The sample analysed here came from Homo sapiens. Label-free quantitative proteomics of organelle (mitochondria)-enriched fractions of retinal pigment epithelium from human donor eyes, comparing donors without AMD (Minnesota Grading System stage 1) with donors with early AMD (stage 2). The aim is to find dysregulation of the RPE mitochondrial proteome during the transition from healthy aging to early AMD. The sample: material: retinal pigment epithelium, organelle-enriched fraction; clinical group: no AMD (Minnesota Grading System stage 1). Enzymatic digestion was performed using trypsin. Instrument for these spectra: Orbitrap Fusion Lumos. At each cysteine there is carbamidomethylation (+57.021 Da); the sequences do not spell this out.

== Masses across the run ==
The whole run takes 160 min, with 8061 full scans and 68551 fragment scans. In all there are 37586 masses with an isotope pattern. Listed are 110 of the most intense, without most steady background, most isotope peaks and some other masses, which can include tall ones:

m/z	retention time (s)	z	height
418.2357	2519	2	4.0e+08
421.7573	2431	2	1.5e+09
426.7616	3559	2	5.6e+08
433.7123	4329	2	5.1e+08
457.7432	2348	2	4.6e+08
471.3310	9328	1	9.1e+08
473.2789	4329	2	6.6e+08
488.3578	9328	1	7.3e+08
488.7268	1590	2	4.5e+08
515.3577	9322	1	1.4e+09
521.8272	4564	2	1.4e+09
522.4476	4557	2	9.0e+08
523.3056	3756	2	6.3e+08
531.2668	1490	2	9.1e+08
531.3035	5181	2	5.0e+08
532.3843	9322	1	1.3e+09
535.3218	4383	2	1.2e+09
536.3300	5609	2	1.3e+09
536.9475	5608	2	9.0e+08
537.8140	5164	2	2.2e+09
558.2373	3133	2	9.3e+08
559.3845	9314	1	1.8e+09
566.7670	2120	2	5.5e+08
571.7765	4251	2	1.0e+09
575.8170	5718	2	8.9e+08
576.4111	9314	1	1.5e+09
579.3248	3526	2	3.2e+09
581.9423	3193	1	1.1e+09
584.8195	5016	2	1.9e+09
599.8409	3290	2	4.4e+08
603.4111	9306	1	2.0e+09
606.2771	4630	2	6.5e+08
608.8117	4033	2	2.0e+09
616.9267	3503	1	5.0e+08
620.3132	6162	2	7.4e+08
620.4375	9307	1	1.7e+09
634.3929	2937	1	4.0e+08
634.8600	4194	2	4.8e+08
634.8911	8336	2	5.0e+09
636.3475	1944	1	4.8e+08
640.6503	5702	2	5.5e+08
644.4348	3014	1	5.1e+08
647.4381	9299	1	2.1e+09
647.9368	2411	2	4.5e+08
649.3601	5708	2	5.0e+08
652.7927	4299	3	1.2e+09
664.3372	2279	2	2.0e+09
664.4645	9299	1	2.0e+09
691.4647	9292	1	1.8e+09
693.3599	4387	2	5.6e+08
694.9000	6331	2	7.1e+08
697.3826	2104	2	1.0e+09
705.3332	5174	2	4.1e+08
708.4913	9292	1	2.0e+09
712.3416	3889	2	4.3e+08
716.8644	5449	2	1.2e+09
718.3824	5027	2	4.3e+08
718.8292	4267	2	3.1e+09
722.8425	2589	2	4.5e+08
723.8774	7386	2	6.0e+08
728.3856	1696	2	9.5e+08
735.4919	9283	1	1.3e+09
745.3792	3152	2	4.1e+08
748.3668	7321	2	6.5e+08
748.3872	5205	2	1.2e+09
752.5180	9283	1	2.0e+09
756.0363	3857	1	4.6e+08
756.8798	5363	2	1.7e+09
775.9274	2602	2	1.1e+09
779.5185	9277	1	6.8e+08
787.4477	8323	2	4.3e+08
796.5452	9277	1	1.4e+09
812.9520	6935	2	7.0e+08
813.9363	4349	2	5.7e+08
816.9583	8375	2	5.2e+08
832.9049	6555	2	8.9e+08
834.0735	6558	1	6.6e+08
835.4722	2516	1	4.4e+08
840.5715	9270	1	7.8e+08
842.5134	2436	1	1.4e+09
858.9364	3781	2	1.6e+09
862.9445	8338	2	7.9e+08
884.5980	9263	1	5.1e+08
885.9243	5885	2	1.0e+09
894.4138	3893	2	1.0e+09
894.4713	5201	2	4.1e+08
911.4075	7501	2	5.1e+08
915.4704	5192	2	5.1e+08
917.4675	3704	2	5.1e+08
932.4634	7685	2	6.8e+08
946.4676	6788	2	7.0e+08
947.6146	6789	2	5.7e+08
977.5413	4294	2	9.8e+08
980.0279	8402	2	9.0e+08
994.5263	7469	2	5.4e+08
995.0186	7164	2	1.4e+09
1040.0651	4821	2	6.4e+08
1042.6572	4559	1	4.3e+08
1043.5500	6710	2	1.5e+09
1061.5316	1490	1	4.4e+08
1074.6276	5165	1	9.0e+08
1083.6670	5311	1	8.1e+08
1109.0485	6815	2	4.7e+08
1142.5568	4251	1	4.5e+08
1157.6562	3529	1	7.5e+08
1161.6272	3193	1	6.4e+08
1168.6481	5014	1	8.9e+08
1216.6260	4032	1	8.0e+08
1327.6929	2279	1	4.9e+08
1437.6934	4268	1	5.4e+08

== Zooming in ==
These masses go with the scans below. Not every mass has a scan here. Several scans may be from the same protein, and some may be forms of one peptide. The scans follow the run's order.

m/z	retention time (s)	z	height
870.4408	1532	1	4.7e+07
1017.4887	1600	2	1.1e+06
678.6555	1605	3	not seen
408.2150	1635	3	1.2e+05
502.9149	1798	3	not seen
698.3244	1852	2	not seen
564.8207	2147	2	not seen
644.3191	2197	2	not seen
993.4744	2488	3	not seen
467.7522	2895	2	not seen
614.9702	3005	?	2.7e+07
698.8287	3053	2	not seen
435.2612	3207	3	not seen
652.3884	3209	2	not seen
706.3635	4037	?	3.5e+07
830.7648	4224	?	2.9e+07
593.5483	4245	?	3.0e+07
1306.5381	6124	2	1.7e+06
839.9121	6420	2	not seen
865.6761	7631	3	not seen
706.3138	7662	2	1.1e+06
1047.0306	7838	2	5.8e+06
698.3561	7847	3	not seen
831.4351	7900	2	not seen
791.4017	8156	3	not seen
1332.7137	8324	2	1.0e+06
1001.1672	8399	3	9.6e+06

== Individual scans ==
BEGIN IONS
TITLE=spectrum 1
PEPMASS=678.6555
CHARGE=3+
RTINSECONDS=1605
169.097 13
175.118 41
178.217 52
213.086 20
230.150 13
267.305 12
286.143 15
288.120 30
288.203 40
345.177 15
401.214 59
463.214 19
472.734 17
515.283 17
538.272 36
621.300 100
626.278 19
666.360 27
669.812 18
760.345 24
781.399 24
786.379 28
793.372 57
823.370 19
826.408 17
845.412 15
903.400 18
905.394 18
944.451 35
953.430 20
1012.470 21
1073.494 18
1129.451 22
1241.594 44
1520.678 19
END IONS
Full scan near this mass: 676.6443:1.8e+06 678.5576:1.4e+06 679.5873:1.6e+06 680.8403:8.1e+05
Peak annotations:
175.118  y1
401.214  y3
538.272  y4
666.360  y5
781.399  y6
944.451  y7
472.734  y7 2+
1073.494  y8
1241.594  y10
621.300  y10 2+
760.345  y12 2+
953.430  y16 2+
230.150  b2
345.177  b3
515.283  b5
793.372  b7
669.812  y11-H2O 2+
169.097  int. PA
213.086  int. DP
288.120  int. TDA
First choice: KTDAVYDPAEYDKHPER
How sure: 99%

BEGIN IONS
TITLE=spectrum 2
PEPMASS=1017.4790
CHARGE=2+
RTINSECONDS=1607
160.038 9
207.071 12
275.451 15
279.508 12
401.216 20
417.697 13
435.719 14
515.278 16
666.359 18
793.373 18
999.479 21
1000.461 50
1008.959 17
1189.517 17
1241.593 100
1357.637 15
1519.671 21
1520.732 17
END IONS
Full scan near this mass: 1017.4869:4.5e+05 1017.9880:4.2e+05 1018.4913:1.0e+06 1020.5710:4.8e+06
The same neutral mass as scan 1, at another charge and at about the same time. Recurring here: that scan's b5, b7, y3, y5 and y10.
Peak annotations:
401.216  y3
666.359  y5
1241.593  y10
1519.671  y12
515.278  b5
793.373  b7
1008.959  prec-NH3 2+
First choice: KTDAVYDPAEYDKHPER
How sure: 90%

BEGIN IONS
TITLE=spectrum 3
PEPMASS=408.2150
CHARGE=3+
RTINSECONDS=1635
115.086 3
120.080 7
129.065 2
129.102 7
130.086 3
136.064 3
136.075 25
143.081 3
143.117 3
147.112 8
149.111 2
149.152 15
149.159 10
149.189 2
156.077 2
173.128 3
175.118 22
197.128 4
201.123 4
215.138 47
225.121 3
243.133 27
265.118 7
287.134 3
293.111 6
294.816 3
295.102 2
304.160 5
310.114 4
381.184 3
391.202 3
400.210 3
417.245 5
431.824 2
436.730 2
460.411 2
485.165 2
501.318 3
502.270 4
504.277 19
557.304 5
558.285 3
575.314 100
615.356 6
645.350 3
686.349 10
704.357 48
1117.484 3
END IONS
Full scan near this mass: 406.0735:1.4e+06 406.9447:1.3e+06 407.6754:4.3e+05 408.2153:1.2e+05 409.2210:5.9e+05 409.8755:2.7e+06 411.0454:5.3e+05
Peak annotations:
175.118  y1
304.160  y2
417.245  y3
504.277  y4
575.314  y5
243.133  b2
287.134  y2-NH3
557.304  y5-H2O
558.285  y5-NH3
225.121  b2-H2O
215.138  a2
173.128  int. SL-CO
201.123  int. SL
136.075  imm. Y
First choice: IEELYASLER
How sure: 99%

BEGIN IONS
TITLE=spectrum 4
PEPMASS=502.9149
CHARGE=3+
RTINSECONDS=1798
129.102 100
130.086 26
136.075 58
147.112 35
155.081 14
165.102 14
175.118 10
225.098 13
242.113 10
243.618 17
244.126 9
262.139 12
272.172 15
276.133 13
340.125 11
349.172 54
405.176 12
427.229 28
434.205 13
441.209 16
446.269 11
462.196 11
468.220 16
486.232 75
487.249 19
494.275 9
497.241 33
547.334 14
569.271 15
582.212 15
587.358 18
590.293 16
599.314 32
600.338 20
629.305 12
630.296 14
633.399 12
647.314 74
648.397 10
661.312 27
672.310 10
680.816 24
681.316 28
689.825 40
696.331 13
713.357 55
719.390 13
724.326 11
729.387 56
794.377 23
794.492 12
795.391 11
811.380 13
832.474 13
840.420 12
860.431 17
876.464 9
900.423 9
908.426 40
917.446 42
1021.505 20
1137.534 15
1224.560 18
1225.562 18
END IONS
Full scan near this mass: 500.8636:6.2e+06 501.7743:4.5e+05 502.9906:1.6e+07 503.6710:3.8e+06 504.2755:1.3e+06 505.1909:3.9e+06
Peak annotations:
147.112  y1
262.139  y2
349.172  y3
486.232  y4
243.618  y4 2+
599.314  y5
713.357  y6
860.431  y7
917.446  y8
1137.534  y10
569.271  y10 2+
1224.560  y11
661.312  y12 2+
441.209  y12 3+
689.825  y13 2+
427.229  b5
590.293  b6
647.314  b7
794.377  b8
908.426  b9
1021.505  b10
680.816  b13 2+
129.102  y1-H2O
130.086  y1-NH3
244.126  y2-H2O
468.220  y4-H2O
696.331  y6-NH3
900.423  y8-NH3
629.305  b7-H2O
672.310  b13-NH3 2+
497.241  prec-NH3 3+
155.081  int. GP
225.098  int. HS
242.113  int. GPS
340.125  int. HSD
405.176  int. PSGY
462.196  int. PSGYG
136.075  imm. Y
681.316  b13 2+ 13C
1225.562  y11 13C
First choice: KGPSGYGFNLHSDK
How sure: 99%

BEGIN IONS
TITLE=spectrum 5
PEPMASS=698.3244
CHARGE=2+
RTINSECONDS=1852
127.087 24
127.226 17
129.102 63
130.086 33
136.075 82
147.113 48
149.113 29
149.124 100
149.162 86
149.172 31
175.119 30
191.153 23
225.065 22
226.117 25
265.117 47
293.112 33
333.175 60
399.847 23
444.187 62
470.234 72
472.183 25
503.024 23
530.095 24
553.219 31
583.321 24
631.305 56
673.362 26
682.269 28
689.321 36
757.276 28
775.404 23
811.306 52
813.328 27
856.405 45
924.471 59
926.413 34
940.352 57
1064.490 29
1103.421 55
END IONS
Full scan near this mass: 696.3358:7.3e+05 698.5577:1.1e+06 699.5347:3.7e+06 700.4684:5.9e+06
Peak annotations:
147.113  y1
333.175  y3
470.234  y4
583.321  y5
924.471  y8
472.183  b5
813.328  b8
926.413  b9
129.102  y1-H2O
130.086  y1-NH3
127.087  a2
444.187  a5
689.321  prec-H2O 2+
136.075  imm. Y
First choice: GPN[Ammonia-loss]GYGFHLHGEK
How sure: 35%

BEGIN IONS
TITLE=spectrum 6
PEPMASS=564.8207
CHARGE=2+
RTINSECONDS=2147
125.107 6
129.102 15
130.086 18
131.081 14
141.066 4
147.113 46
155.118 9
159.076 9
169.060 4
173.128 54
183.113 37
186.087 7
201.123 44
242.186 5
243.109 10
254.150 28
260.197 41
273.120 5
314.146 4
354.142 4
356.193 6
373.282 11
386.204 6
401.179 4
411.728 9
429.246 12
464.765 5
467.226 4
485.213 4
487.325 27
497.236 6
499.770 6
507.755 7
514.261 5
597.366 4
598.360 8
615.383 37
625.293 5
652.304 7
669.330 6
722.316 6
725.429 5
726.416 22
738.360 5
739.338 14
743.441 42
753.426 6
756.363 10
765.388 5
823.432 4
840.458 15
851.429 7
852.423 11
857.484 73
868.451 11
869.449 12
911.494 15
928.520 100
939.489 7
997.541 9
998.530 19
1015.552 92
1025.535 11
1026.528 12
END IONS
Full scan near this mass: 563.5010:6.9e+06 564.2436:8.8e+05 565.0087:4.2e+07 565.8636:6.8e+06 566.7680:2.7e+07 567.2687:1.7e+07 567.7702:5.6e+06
Peak annotations:
147.113  y1
260.197  y2
373.282  y3
487.325  y4
615.383  y5
743.441  y6
857.484  y7
429.246  y7 2+
928.520  y8
464.765  y8 2+
1015.552  y9
201.123  b2
386.204  b4
514.261  b5
756.363  b7
869.449  b8
129.102  y1-H2O
130.086  y1-NH3
242.186  y2-H2O
598.360  y5-NH3
726.416  y6-NH3
840.458  y7-NH3
911.494  y8-NH3
997.541  y9-H2O
998.530  y9-NH3
499.770  y9-NH3 2+
183.113  b2-H2O
254.150  b3-H2O
497.236  b5-NH3
625.293  b6-NH3
738.360  b7-H2O
739.338  b7-NH3
851.429  b8-H2O
852.423  b8-NH3
173.128  a2
131.081  int. SA-CO
141.066  int. SA-H2O
159.076  int. SA
186.087  int. AN
243.109  int. NQ
273.120  int. SAN
314.146  int. ANQ
356.193  int. QNI
401.179  int. SANQ
485.213  int. NQQN
First choice: LSANQQNILK
How sure: 99%

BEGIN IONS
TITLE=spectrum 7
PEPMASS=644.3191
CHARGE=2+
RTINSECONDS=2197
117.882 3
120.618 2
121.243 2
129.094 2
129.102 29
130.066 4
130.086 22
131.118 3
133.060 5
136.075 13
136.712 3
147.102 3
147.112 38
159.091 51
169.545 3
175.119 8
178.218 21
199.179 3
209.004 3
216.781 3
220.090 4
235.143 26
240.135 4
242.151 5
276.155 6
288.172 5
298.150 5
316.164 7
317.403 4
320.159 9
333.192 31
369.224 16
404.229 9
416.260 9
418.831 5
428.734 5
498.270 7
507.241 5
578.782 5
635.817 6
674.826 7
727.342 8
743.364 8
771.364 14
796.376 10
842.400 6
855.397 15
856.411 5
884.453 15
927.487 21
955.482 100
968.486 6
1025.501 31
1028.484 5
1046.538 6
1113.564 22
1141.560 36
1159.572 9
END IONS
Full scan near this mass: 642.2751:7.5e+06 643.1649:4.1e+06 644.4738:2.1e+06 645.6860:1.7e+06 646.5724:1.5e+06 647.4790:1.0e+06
Peak annotations:
175.119  y1
369.224  y3
498.270  y4
727.342  y6
855.397  y7
968.486  y8
1025.501  y9
320.159  b3
298.150  y5-H2O 2+
235.143  a2
635.817  prec-NH3 2+
136.075  imm. Y
First choice: YVGLQNDEPPR
How sure: 99%
Another precursor seems to contribute: IQERDELAWK, 2+, precursor 644.34. Ions: y1 147.112, b2 242.151, y2 333.192, y3 404.229, b6 771.364, b7 884.453, b8 955.482, b9 1141.560

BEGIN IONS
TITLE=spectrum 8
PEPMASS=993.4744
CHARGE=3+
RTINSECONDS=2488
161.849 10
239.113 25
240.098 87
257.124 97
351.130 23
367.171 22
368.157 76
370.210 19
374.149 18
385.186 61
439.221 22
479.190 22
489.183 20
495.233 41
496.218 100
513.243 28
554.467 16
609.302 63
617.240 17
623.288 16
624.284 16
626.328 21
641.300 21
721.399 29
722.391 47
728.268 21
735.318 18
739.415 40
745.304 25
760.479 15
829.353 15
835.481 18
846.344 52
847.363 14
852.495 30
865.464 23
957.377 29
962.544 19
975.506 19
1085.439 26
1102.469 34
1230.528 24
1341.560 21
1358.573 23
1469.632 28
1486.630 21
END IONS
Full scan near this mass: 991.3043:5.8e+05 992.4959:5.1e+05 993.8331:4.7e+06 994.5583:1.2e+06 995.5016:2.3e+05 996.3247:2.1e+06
Peak annotations:
374.149  y3
489.183  y4
617.240  y5
745.304  y6
846.344  y7
1102.469  y9
1230.528  y10
1358.573  y11
1486.630  y12
257.124  b2
385.186  b3
513.243  b4
626.328  b5
739.415  b6
852.495  b7
728.268  y6-NH3
957.377  y8-NH3
479.190  y8-NH3 2+
1085.439  y9-NH3
1341.560  y11-NH3
1469.632  y12-NH3
735.318  y12-NH3 2+
239.113  b2-H2O
240.098  b2-NH3
367.171  b3-H2O
368.157  b3-NH3
495.233  b4-H2O
496.218  b4-NH3
609.302  b5-NH3
721.399  b6-H2O
722.391  b6-NH3
835.481  b7-NH3
962.544  b8-H2O
370.210  int. QQL
First choice: QQQQLLIQQQQQQQQQQTQQN[Deamidated]HMS
How sure: 98%

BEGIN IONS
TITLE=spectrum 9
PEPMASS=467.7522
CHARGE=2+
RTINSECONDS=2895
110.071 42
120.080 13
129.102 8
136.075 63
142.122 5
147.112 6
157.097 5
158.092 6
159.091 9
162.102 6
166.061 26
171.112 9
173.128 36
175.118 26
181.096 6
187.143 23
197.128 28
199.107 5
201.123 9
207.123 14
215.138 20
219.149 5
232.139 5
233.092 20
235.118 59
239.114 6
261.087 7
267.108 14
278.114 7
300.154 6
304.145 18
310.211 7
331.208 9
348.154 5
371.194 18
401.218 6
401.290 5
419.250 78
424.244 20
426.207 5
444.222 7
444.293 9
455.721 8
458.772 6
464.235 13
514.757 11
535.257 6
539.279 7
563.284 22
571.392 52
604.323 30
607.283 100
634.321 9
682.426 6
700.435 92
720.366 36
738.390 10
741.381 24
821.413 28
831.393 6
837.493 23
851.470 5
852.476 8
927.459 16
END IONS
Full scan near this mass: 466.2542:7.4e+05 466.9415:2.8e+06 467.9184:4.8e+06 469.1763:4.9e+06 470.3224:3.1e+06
Peak annotations:
607.283  y5
304.145  y5 2+
720.366  y6
821.413  y7
215.138  b2
197.128  b2-H2O
310.211  b3-H2O
187.143  a2
426.207  int. PGRD
136.075  imm. Y
First choice: ITLPGRDY
How sure: 50%
Another precursor seems to contribute: YNPTWHCIVGR, 3+, precursor 468.23. Ions: y1 175.118, y2 232.139, b2 278.114, y3 331.208, y4 444.293, y5 604.323, y6 741.381, y7 927.459

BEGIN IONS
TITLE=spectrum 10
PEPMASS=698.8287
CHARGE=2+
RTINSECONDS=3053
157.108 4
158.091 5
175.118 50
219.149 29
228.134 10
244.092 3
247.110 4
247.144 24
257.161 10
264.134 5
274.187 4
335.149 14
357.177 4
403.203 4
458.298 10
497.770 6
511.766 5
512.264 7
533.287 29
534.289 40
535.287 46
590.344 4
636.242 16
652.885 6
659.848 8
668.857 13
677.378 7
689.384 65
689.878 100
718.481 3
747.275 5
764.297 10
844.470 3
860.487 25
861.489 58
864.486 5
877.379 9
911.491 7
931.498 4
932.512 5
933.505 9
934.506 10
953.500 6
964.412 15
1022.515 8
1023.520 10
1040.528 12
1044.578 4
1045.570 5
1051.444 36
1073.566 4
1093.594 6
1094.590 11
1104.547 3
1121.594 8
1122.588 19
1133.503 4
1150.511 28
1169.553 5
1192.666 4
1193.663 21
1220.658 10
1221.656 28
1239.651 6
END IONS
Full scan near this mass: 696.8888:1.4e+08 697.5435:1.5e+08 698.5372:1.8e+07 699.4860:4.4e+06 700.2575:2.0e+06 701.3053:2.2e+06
Peak annotations:
175.118  y1
335.149  y2
636.242  y5
764.297  y6
877.379  y7
964.412  y8
1051.444  y9
1150.511  y10
247.144  b2
157.108  y1-H2O
158.091  y1-NH3
747.275  y6-NH3
219.149  a2
First choice: FVVSSLQGEDCR
How sure: 99%

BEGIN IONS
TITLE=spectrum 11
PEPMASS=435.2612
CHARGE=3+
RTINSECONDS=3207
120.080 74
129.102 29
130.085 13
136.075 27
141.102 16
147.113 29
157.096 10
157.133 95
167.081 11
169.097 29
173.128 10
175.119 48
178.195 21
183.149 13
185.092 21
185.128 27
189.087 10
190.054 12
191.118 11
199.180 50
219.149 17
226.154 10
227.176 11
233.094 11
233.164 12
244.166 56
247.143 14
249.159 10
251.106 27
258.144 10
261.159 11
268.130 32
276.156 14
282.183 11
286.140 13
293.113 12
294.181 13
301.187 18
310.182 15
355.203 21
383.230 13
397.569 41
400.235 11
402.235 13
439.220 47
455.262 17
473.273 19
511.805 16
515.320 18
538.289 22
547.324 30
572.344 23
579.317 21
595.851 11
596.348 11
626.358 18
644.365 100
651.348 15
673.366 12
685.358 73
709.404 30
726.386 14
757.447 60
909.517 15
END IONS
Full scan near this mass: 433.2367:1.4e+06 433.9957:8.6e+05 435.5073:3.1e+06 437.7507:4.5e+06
Peak annotations:
147.113  y1
244.166  y2
473.273  y4
572.344  y5
709.404  y6
355.203  y6 2+
909.517  y8
455.262  y8 2+
511.805  y9 2+
547.324  y10 2+
595.851  y11 2+
397.569  y11 3+
282.183  b3
129.102  y1-H2O
130.085  y1-NH3
226.154  y2-H2O
183.149  a2
596.348  y11 2+ 13C
First choice: LPALTVHVTQPK
How sure: 99%

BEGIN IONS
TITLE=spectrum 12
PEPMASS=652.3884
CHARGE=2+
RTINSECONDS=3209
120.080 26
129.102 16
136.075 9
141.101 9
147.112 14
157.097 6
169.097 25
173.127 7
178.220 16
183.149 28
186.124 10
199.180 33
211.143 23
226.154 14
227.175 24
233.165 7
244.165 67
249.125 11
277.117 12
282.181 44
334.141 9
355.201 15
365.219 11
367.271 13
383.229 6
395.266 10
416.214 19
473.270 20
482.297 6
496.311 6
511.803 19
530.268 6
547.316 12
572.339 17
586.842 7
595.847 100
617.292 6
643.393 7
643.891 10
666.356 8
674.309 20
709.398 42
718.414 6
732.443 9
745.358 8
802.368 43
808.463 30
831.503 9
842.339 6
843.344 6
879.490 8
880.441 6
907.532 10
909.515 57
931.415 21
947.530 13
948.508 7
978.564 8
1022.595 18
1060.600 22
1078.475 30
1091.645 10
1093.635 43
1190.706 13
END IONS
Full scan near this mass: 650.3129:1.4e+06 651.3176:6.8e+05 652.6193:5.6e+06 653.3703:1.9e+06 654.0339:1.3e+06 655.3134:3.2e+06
The same neutral mass as scan 11, at another charge and at about the same time. The peaks in common include that scan's y4, y5, y6, y6 2+, y8, y9 2+, y10 2+ and y11 2+.
Peak annotations:
147.112  y1
244.165  y2
473.270  y4
572.339  y5
709.398  y6
355.201  y6 2+
808.463  y7
909.515  y8
1022.595  y9
511.803  y9 2+
1093.635  y10
547.316  y10 2+
595.847  y11 2+
211.143  b2
282.181  b3
395.266  b4
496.311  b5
732.443  b7
831.503  b8
1060.600  b10
129.102  y1-H2O
226.154  y2-H2O
586.842  y11-H2O 2+
183.149  a2
367.271  a4
643.393  prec-H2O 2+
141.101  int. PA-CO
169.097  int. PA
383.229  int. PALT
482.297  int. PALTV
643.891  prec-H2O 2+ 13C
First choice: LPALTVHVTQPK
How sure: 99%

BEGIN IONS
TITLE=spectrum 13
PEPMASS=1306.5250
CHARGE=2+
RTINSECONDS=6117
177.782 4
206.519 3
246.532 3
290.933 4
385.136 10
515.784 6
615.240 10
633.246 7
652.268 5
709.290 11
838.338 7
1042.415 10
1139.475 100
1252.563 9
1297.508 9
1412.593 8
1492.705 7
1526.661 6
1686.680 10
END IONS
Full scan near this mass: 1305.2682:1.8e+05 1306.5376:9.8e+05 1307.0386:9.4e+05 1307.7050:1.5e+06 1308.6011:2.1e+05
Peak annotations:
652.268  y5
709.290  y6
838.338  y7
1042.415  y9
1139.475  y10
1252.563  y11
1412.593  y12
1526.661  y13
1686.680  y14
385.136  b4-NH3
633.246  b6-NH3
1297.508  prec-H2O 2+
First choice: QTGDFTFECNCLPGFEGSTCER
How sure: 90%

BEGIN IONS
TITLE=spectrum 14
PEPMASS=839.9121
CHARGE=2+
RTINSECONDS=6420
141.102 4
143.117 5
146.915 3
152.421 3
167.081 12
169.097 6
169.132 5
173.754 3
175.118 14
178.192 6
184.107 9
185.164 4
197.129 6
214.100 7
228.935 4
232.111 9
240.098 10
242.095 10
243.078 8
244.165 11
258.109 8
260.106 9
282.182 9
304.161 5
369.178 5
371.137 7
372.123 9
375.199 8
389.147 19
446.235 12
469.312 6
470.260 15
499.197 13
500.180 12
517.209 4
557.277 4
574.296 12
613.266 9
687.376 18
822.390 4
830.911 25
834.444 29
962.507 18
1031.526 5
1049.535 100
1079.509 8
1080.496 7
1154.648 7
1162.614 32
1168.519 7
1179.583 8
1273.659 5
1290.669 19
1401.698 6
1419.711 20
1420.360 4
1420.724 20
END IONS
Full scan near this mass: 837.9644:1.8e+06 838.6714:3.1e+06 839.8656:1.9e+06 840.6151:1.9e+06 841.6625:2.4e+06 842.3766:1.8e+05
Peak annotations:
175.118  y1
304.161  y2
375.199  y3
446.235  y4
574.296  y5
687.376  y6
834.444  y7
962.507  y8
1049.535  y9
1162.614  y10
1290.669  y11
1419.711  y12
260.106  b2
389.147  b3
517.209  b4
557.277  y5-NH3
1031.526  y9-H2O
1273.659  y11-NH3
1401.698  y12-H2O
242.095  b2-H2O
243.078  b2-NH3
371.137  b3-H2O
372.123  b3-NH3
499.197  b4-H2O
500.180  b4-NH3
613.266  b5-NH3
232.111  a2
830.911  prec-H2O 2+
240.098  int. EQ-H2O
258.109  int. EQ
1420.724  y12 13C
First choice: QMEQISQFLQAAER
How sure: 99%

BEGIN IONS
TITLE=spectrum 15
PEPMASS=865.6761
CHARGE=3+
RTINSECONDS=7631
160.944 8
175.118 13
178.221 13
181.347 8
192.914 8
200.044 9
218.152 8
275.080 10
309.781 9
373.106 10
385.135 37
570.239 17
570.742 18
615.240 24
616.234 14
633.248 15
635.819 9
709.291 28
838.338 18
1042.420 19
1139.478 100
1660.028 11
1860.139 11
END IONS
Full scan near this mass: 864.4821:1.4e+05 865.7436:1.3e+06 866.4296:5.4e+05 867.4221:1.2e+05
Relative to scan 13, the neutral mass is about 17.03 Da lighter. The peaks in common include that scan's y6, y7, y9 and y10.
Peak annotations:
175.118  y1
709.291  y6
838.338  y7
1042.420  y9
1139.478  y10
570.239  y10 2+
385.135  b4
633.248  b6
615.240  b6-H2O
275.080  int. CN
570.742  y10 2+ 13C
First choice: [Gln->pyro-Glu]-QTGDFTFECNCLPGFEGSTCER
How sure: 90%

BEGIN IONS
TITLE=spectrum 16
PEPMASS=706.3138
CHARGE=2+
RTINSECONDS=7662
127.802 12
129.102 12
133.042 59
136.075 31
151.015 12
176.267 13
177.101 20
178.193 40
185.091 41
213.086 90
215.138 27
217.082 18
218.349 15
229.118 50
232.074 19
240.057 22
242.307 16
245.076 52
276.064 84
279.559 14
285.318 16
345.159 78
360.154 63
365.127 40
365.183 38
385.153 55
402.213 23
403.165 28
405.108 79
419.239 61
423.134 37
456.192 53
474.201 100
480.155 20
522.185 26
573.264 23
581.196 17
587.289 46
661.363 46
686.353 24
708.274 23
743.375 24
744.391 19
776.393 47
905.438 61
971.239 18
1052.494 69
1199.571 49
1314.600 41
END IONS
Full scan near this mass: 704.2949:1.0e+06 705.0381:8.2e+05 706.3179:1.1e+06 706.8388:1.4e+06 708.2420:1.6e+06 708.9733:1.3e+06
Peak annotations:
522.185  y4
403.165  b3
474.201  b4
587.289  b5
686.353  b6
743.375  b7
229.118  y2-H2O
385.153  b3-H2O
456.192  b4-H2O
215.138  a2
345.159  int. ICA
365.127  int. GFC
405.108  int. CDE
423.134  int. FCD
480.155  int. GFCD
133.042  imm. C(cam)
First choice: EICALVGFCDEV
How sure: 99%

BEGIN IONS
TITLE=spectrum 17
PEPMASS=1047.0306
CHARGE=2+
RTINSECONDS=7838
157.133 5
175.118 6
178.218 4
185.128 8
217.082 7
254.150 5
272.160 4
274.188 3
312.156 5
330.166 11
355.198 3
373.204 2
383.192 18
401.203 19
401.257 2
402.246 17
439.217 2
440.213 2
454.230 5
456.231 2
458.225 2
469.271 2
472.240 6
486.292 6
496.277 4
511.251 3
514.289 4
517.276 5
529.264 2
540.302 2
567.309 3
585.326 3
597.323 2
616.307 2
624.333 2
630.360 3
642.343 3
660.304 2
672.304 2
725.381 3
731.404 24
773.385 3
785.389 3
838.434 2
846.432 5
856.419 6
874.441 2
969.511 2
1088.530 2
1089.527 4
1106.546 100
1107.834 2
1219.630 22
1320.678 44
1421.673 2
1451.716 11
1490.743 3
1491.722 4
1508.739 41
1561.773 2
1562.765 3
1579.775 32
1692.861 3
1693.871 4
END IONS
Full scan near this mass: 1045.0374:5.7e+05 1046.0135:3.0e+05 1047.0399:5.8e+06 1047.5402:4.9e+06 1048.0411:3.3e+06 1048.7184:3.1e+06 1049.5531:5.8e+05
Peak annotations:
175.118  y1
274.188  y2
402.246  y3
517.276  y4
630.360  y5
731.404  y6
846.432  y7
1106.546  y9
1219.630  y10
1320.678  y11
1451.716  y12
1508.739  y13
1579.775  y14
1692.861  y15
185.128  b2
272.160  b3
401.203  b4
514.289  b5
585.326  b6
642.343  b7
773.385  b8
874.441  b9
1088.530  y9-H2O
1089.527  y9-NH3
1490.743  y13-H2O
1491.722  y13-NH3
1561.773  y14-H2O
254.150  b3-H2O
383.192  b4-H2O
496.277  b5-H2O
567.309  b6-H2O
624.333  b7-H2O
856.419  b9-H2O
969.511  b10-H2O
157.133  a2
486.292  a5
217.082  int. SE
312.156  int. LSE-H2O
330.166  int. LSE
458.225  int. TLDQ
1562.765  y14-H2O 13C
1693.871  y15 13C
First choice: ALSEIAGMTLPYDTLDQVR
How sure: 99%

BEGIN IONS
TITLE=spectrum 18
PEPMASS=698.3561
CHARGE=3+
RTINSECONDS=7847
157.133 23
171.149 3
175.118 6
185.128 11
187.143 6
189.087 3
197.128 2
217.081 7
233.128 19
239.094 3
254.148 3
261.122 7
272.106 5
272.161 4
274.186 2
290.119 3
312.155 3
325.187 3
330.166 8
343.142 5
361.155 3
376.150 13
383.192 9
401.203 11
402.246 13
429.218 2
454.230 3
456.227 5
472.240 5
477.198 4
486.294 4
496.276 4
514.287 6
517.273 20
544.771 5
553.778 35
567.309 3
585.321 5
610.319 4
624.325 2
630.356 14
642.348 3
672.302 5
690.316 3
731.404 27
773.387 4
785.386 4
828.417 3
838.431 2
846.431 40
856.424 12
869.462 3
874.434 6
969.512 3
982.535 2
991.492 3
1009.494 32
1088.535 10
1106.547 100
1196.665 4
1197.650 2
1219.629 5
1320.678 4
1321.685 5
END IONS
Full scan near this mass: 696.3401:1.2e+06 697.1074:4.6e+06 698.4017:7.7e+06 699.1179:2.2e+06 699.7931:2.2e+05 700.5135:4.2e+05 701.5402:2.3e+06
The same neutral mass as scan 17, at another charge and at about the same time. Shared peaks include that scan's y3, y4, y5, y6, y7, y9, y10 and y11.
Peak annotations:
175.118  y1
274.186  y2
402.246  y3
517.273  y4
630.356  y5
731.404  y6
846.431  y7
1009.494  y8
1106.547  y9
553.778  y9 2+
1219.629  y10
610.319  y10 2+
1320.678  y11
185.128  b2
272.161  b3
401.203  b4
514.287  b5
585.321  b6
642.348  b7
773.387  b8
874.434  b9
828.417  y7-H2O
991.492  y8-H2O
1088.535  y9-H2O
544.771  y9-H2O 2+
254.148  b3-H2O
383.192  b4-H2O
496.276  b5-H2O
567.309  b6-H2O
856.424  b9-H2O
969.512  b10-H2O
157.133  a2
486.294  a5
189.087  int. SE-CO
217.081  int. SE
233.128  int. PY-CO
261.122  int. PY
272.106  int. GMT-H2O
290.119  int. GMT
312.155  int. LSE-H2O
330.166  int. LSE
361.155  int. AGMT
376.150  int. PYD
477.198  int. PYDT
1321.685  y11 13C
First choice: ALSEIAGMTLPYDTLDQVR
How sure: 99%

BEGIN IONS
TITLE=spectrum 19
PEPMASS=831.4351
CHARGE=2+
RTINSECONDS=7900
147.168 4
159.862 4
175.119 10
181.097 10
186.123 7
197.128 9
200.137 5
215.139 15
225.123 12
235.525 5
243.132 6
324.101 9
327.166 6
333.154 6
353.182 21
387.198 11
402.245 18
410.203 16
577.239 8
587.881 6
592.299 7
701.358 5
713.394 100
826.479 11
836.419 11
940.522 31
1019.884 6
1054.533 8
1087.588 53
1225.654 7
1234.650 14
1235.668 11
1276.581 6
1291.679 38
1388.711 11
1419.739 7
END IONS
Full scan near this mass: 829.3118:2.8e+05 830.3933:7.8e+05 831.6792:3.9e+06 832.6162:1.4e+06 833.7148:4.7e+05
Peak annotations:
175.119  y1
402.245  y3
713.394  y6
826.479  y7
940.522  y8
1087.588  y9
1234.650  y10
1291.679  y11
1419.739  y12
243.132  b2
225.123  b2-H2O
353.182  b3-H2O
410.203  b4-H2O
215.139  a2
197.128  int. PV
333.154  int. QGF
First choice: EIQGFFNIPVDNLR
How sure: 99%

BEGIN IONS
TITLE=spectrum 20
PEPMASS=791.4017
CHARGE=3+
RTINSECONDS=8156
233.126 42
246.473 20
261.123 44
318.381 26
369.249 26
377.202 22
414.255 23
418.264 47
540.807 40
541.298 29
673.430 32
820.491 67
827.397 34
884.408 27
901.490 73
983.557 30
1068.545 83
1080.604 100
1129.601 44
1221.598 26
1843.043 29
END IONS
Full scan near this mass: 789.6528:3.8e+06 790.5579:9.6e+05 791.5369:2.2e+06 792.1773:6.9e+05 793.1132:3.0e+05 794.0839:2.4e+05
Peak annotations:
418.264  y4
820.491  y8
983.557  y9
1080.604  y10
540.807  y10 2+
369.249  b4
First choice: IGVVGGCQEYTGAPYFAAISALK
How sure: 90%

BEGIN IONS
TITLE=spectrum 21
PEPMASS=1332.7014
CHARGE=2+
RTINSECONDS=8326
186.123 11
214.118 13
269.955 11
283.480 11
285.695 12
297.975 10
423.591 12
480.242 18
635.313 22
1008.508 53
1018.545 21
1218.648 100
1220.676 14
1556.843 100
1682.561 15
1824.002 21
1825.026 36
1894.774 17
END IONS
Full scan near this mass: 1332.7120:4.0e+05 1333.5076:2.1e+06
Peak annotations:
635.313  y6
1008.508  y9
1218.648  y11
1556.843  y14
1824.002  y17
1018.545  y19 2+
214.118  b2
186.123  a2
480.242  int. PDGPL
First choice: NVSQLSPDGPLPQLPLPYINSSATR
How sure: 90%

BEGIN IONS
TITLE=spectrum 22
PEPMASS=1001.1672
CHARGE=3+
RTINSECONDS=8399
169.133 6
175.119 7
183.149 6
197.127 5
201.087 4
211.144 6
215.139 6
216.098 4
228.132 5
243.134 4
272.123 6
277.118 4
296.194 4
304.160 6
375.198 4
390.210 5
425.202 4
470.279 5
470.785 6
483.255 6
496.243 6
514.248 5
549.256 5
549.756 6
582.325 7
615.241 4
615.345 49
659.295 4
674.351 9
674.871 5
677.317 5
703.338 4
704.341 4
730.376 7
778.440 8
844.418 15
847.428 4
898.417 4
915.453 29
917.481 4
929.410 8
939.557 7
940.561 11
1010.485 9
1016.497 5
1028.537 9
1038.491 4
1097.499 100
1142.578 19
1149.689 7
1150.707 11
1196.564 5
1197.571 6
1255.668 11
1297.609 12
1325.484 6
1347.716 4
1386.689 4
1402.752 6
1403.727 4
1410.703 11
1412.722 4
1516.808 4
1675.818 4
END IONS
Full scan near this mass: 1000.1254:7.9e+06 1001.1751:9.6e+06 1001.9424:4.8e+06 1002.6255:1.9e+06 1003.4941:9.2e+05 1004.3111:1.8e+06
Peak annotations:
175.119  y1
390.210  y3
929.410  y7
1097.499  y9
549.256  y9 2+
1196.564  y10
1297.609  y11
1410.703  y12
243.134  b2
514.248  b5
677.317  b6
847.428  b8
1010.485  b9
425.202  b4-H2O
496.243  b5-H2O
659.295  b6-H2O
215.139  a2
272.123  int. AEA
483.255  int. PVTNA
582.325  int. PVTNAV
549.756  y9 2+ 13C
1197.571  y10 13C
First choice: EIAEAYLGYPVTNAVITVPAYFNDSQR
How sure: 90%

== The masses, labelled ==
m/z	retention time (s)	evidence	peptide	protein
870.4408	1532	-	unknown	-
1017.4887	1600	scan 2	KTDAVYDPAEYDKHPER	AASS
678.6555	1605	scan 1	KTDAVYDPAEYDKHPER	AASS
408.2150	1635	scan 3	IEELYASLER	BLTP2
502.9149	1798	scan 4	KGPSGYGFNLHSDK	NHERF1
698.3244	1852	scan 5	GPN[Ammonia-loss]GYGFHLHGEK (only a guess)	NHERF1, if the peptide is right
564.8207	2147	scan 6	LSANQQNILK	TMEM33
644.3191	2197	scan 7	YVGLQNDEPPR	BLTP1
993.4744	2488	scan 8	QQQQLLIQQQQQQQQQQTQQN[Deamidated]HMS	LIN7A
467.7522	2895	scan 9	ITLPGRDY (only a guess)	CALML4, if the peptide is right
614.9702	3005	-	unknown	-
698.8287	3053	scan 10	FVVSSLQGEDCR	COMMD5
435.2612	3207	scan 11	LPALTVHVTQPK	PSAP
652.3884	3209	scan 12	LPALTVHVTQPK	PSAP
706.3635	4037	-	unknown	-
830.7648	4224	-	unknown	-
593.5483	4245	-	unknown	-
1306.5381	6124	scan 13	QTGDFTFECNCLPGFEGSTCER	NOTCH2
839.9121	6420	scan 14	QMEQISQFLQAAER	TAGLN2
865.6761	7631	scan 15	[Gln->pyro-Glu]-QTGDFTFECNCLPGFEGSTCER	NOTCH2
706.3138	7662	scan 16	EICALVGFCDEV	PSAP
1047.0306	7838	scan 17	ALSEIAGMTLPYDTLDQVR	NDUFS1
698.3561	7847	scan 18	ALSEIAGMTLPYDTLDQVR	NDUFS1
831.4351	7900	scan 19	EIQGFFNIPVDNLR	PRPSAP2
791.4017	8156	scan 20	IGVVGGCQEYTGAPYFAAISALK	NAXD
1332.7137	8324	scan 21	NVSQLSPDGPLPQLPLPYINSSATR	TRAPPC8
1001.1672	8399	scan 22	EIAEAYLGYPVTNAVITVPAYFNDSQR	HSPA1A

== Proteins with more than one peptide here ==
- Scans 11, 12 and 16: 2 peptides of Prosaposin (PSAP, P07602). These scans cover residues 263-274 and 393-404 of its 524 residues.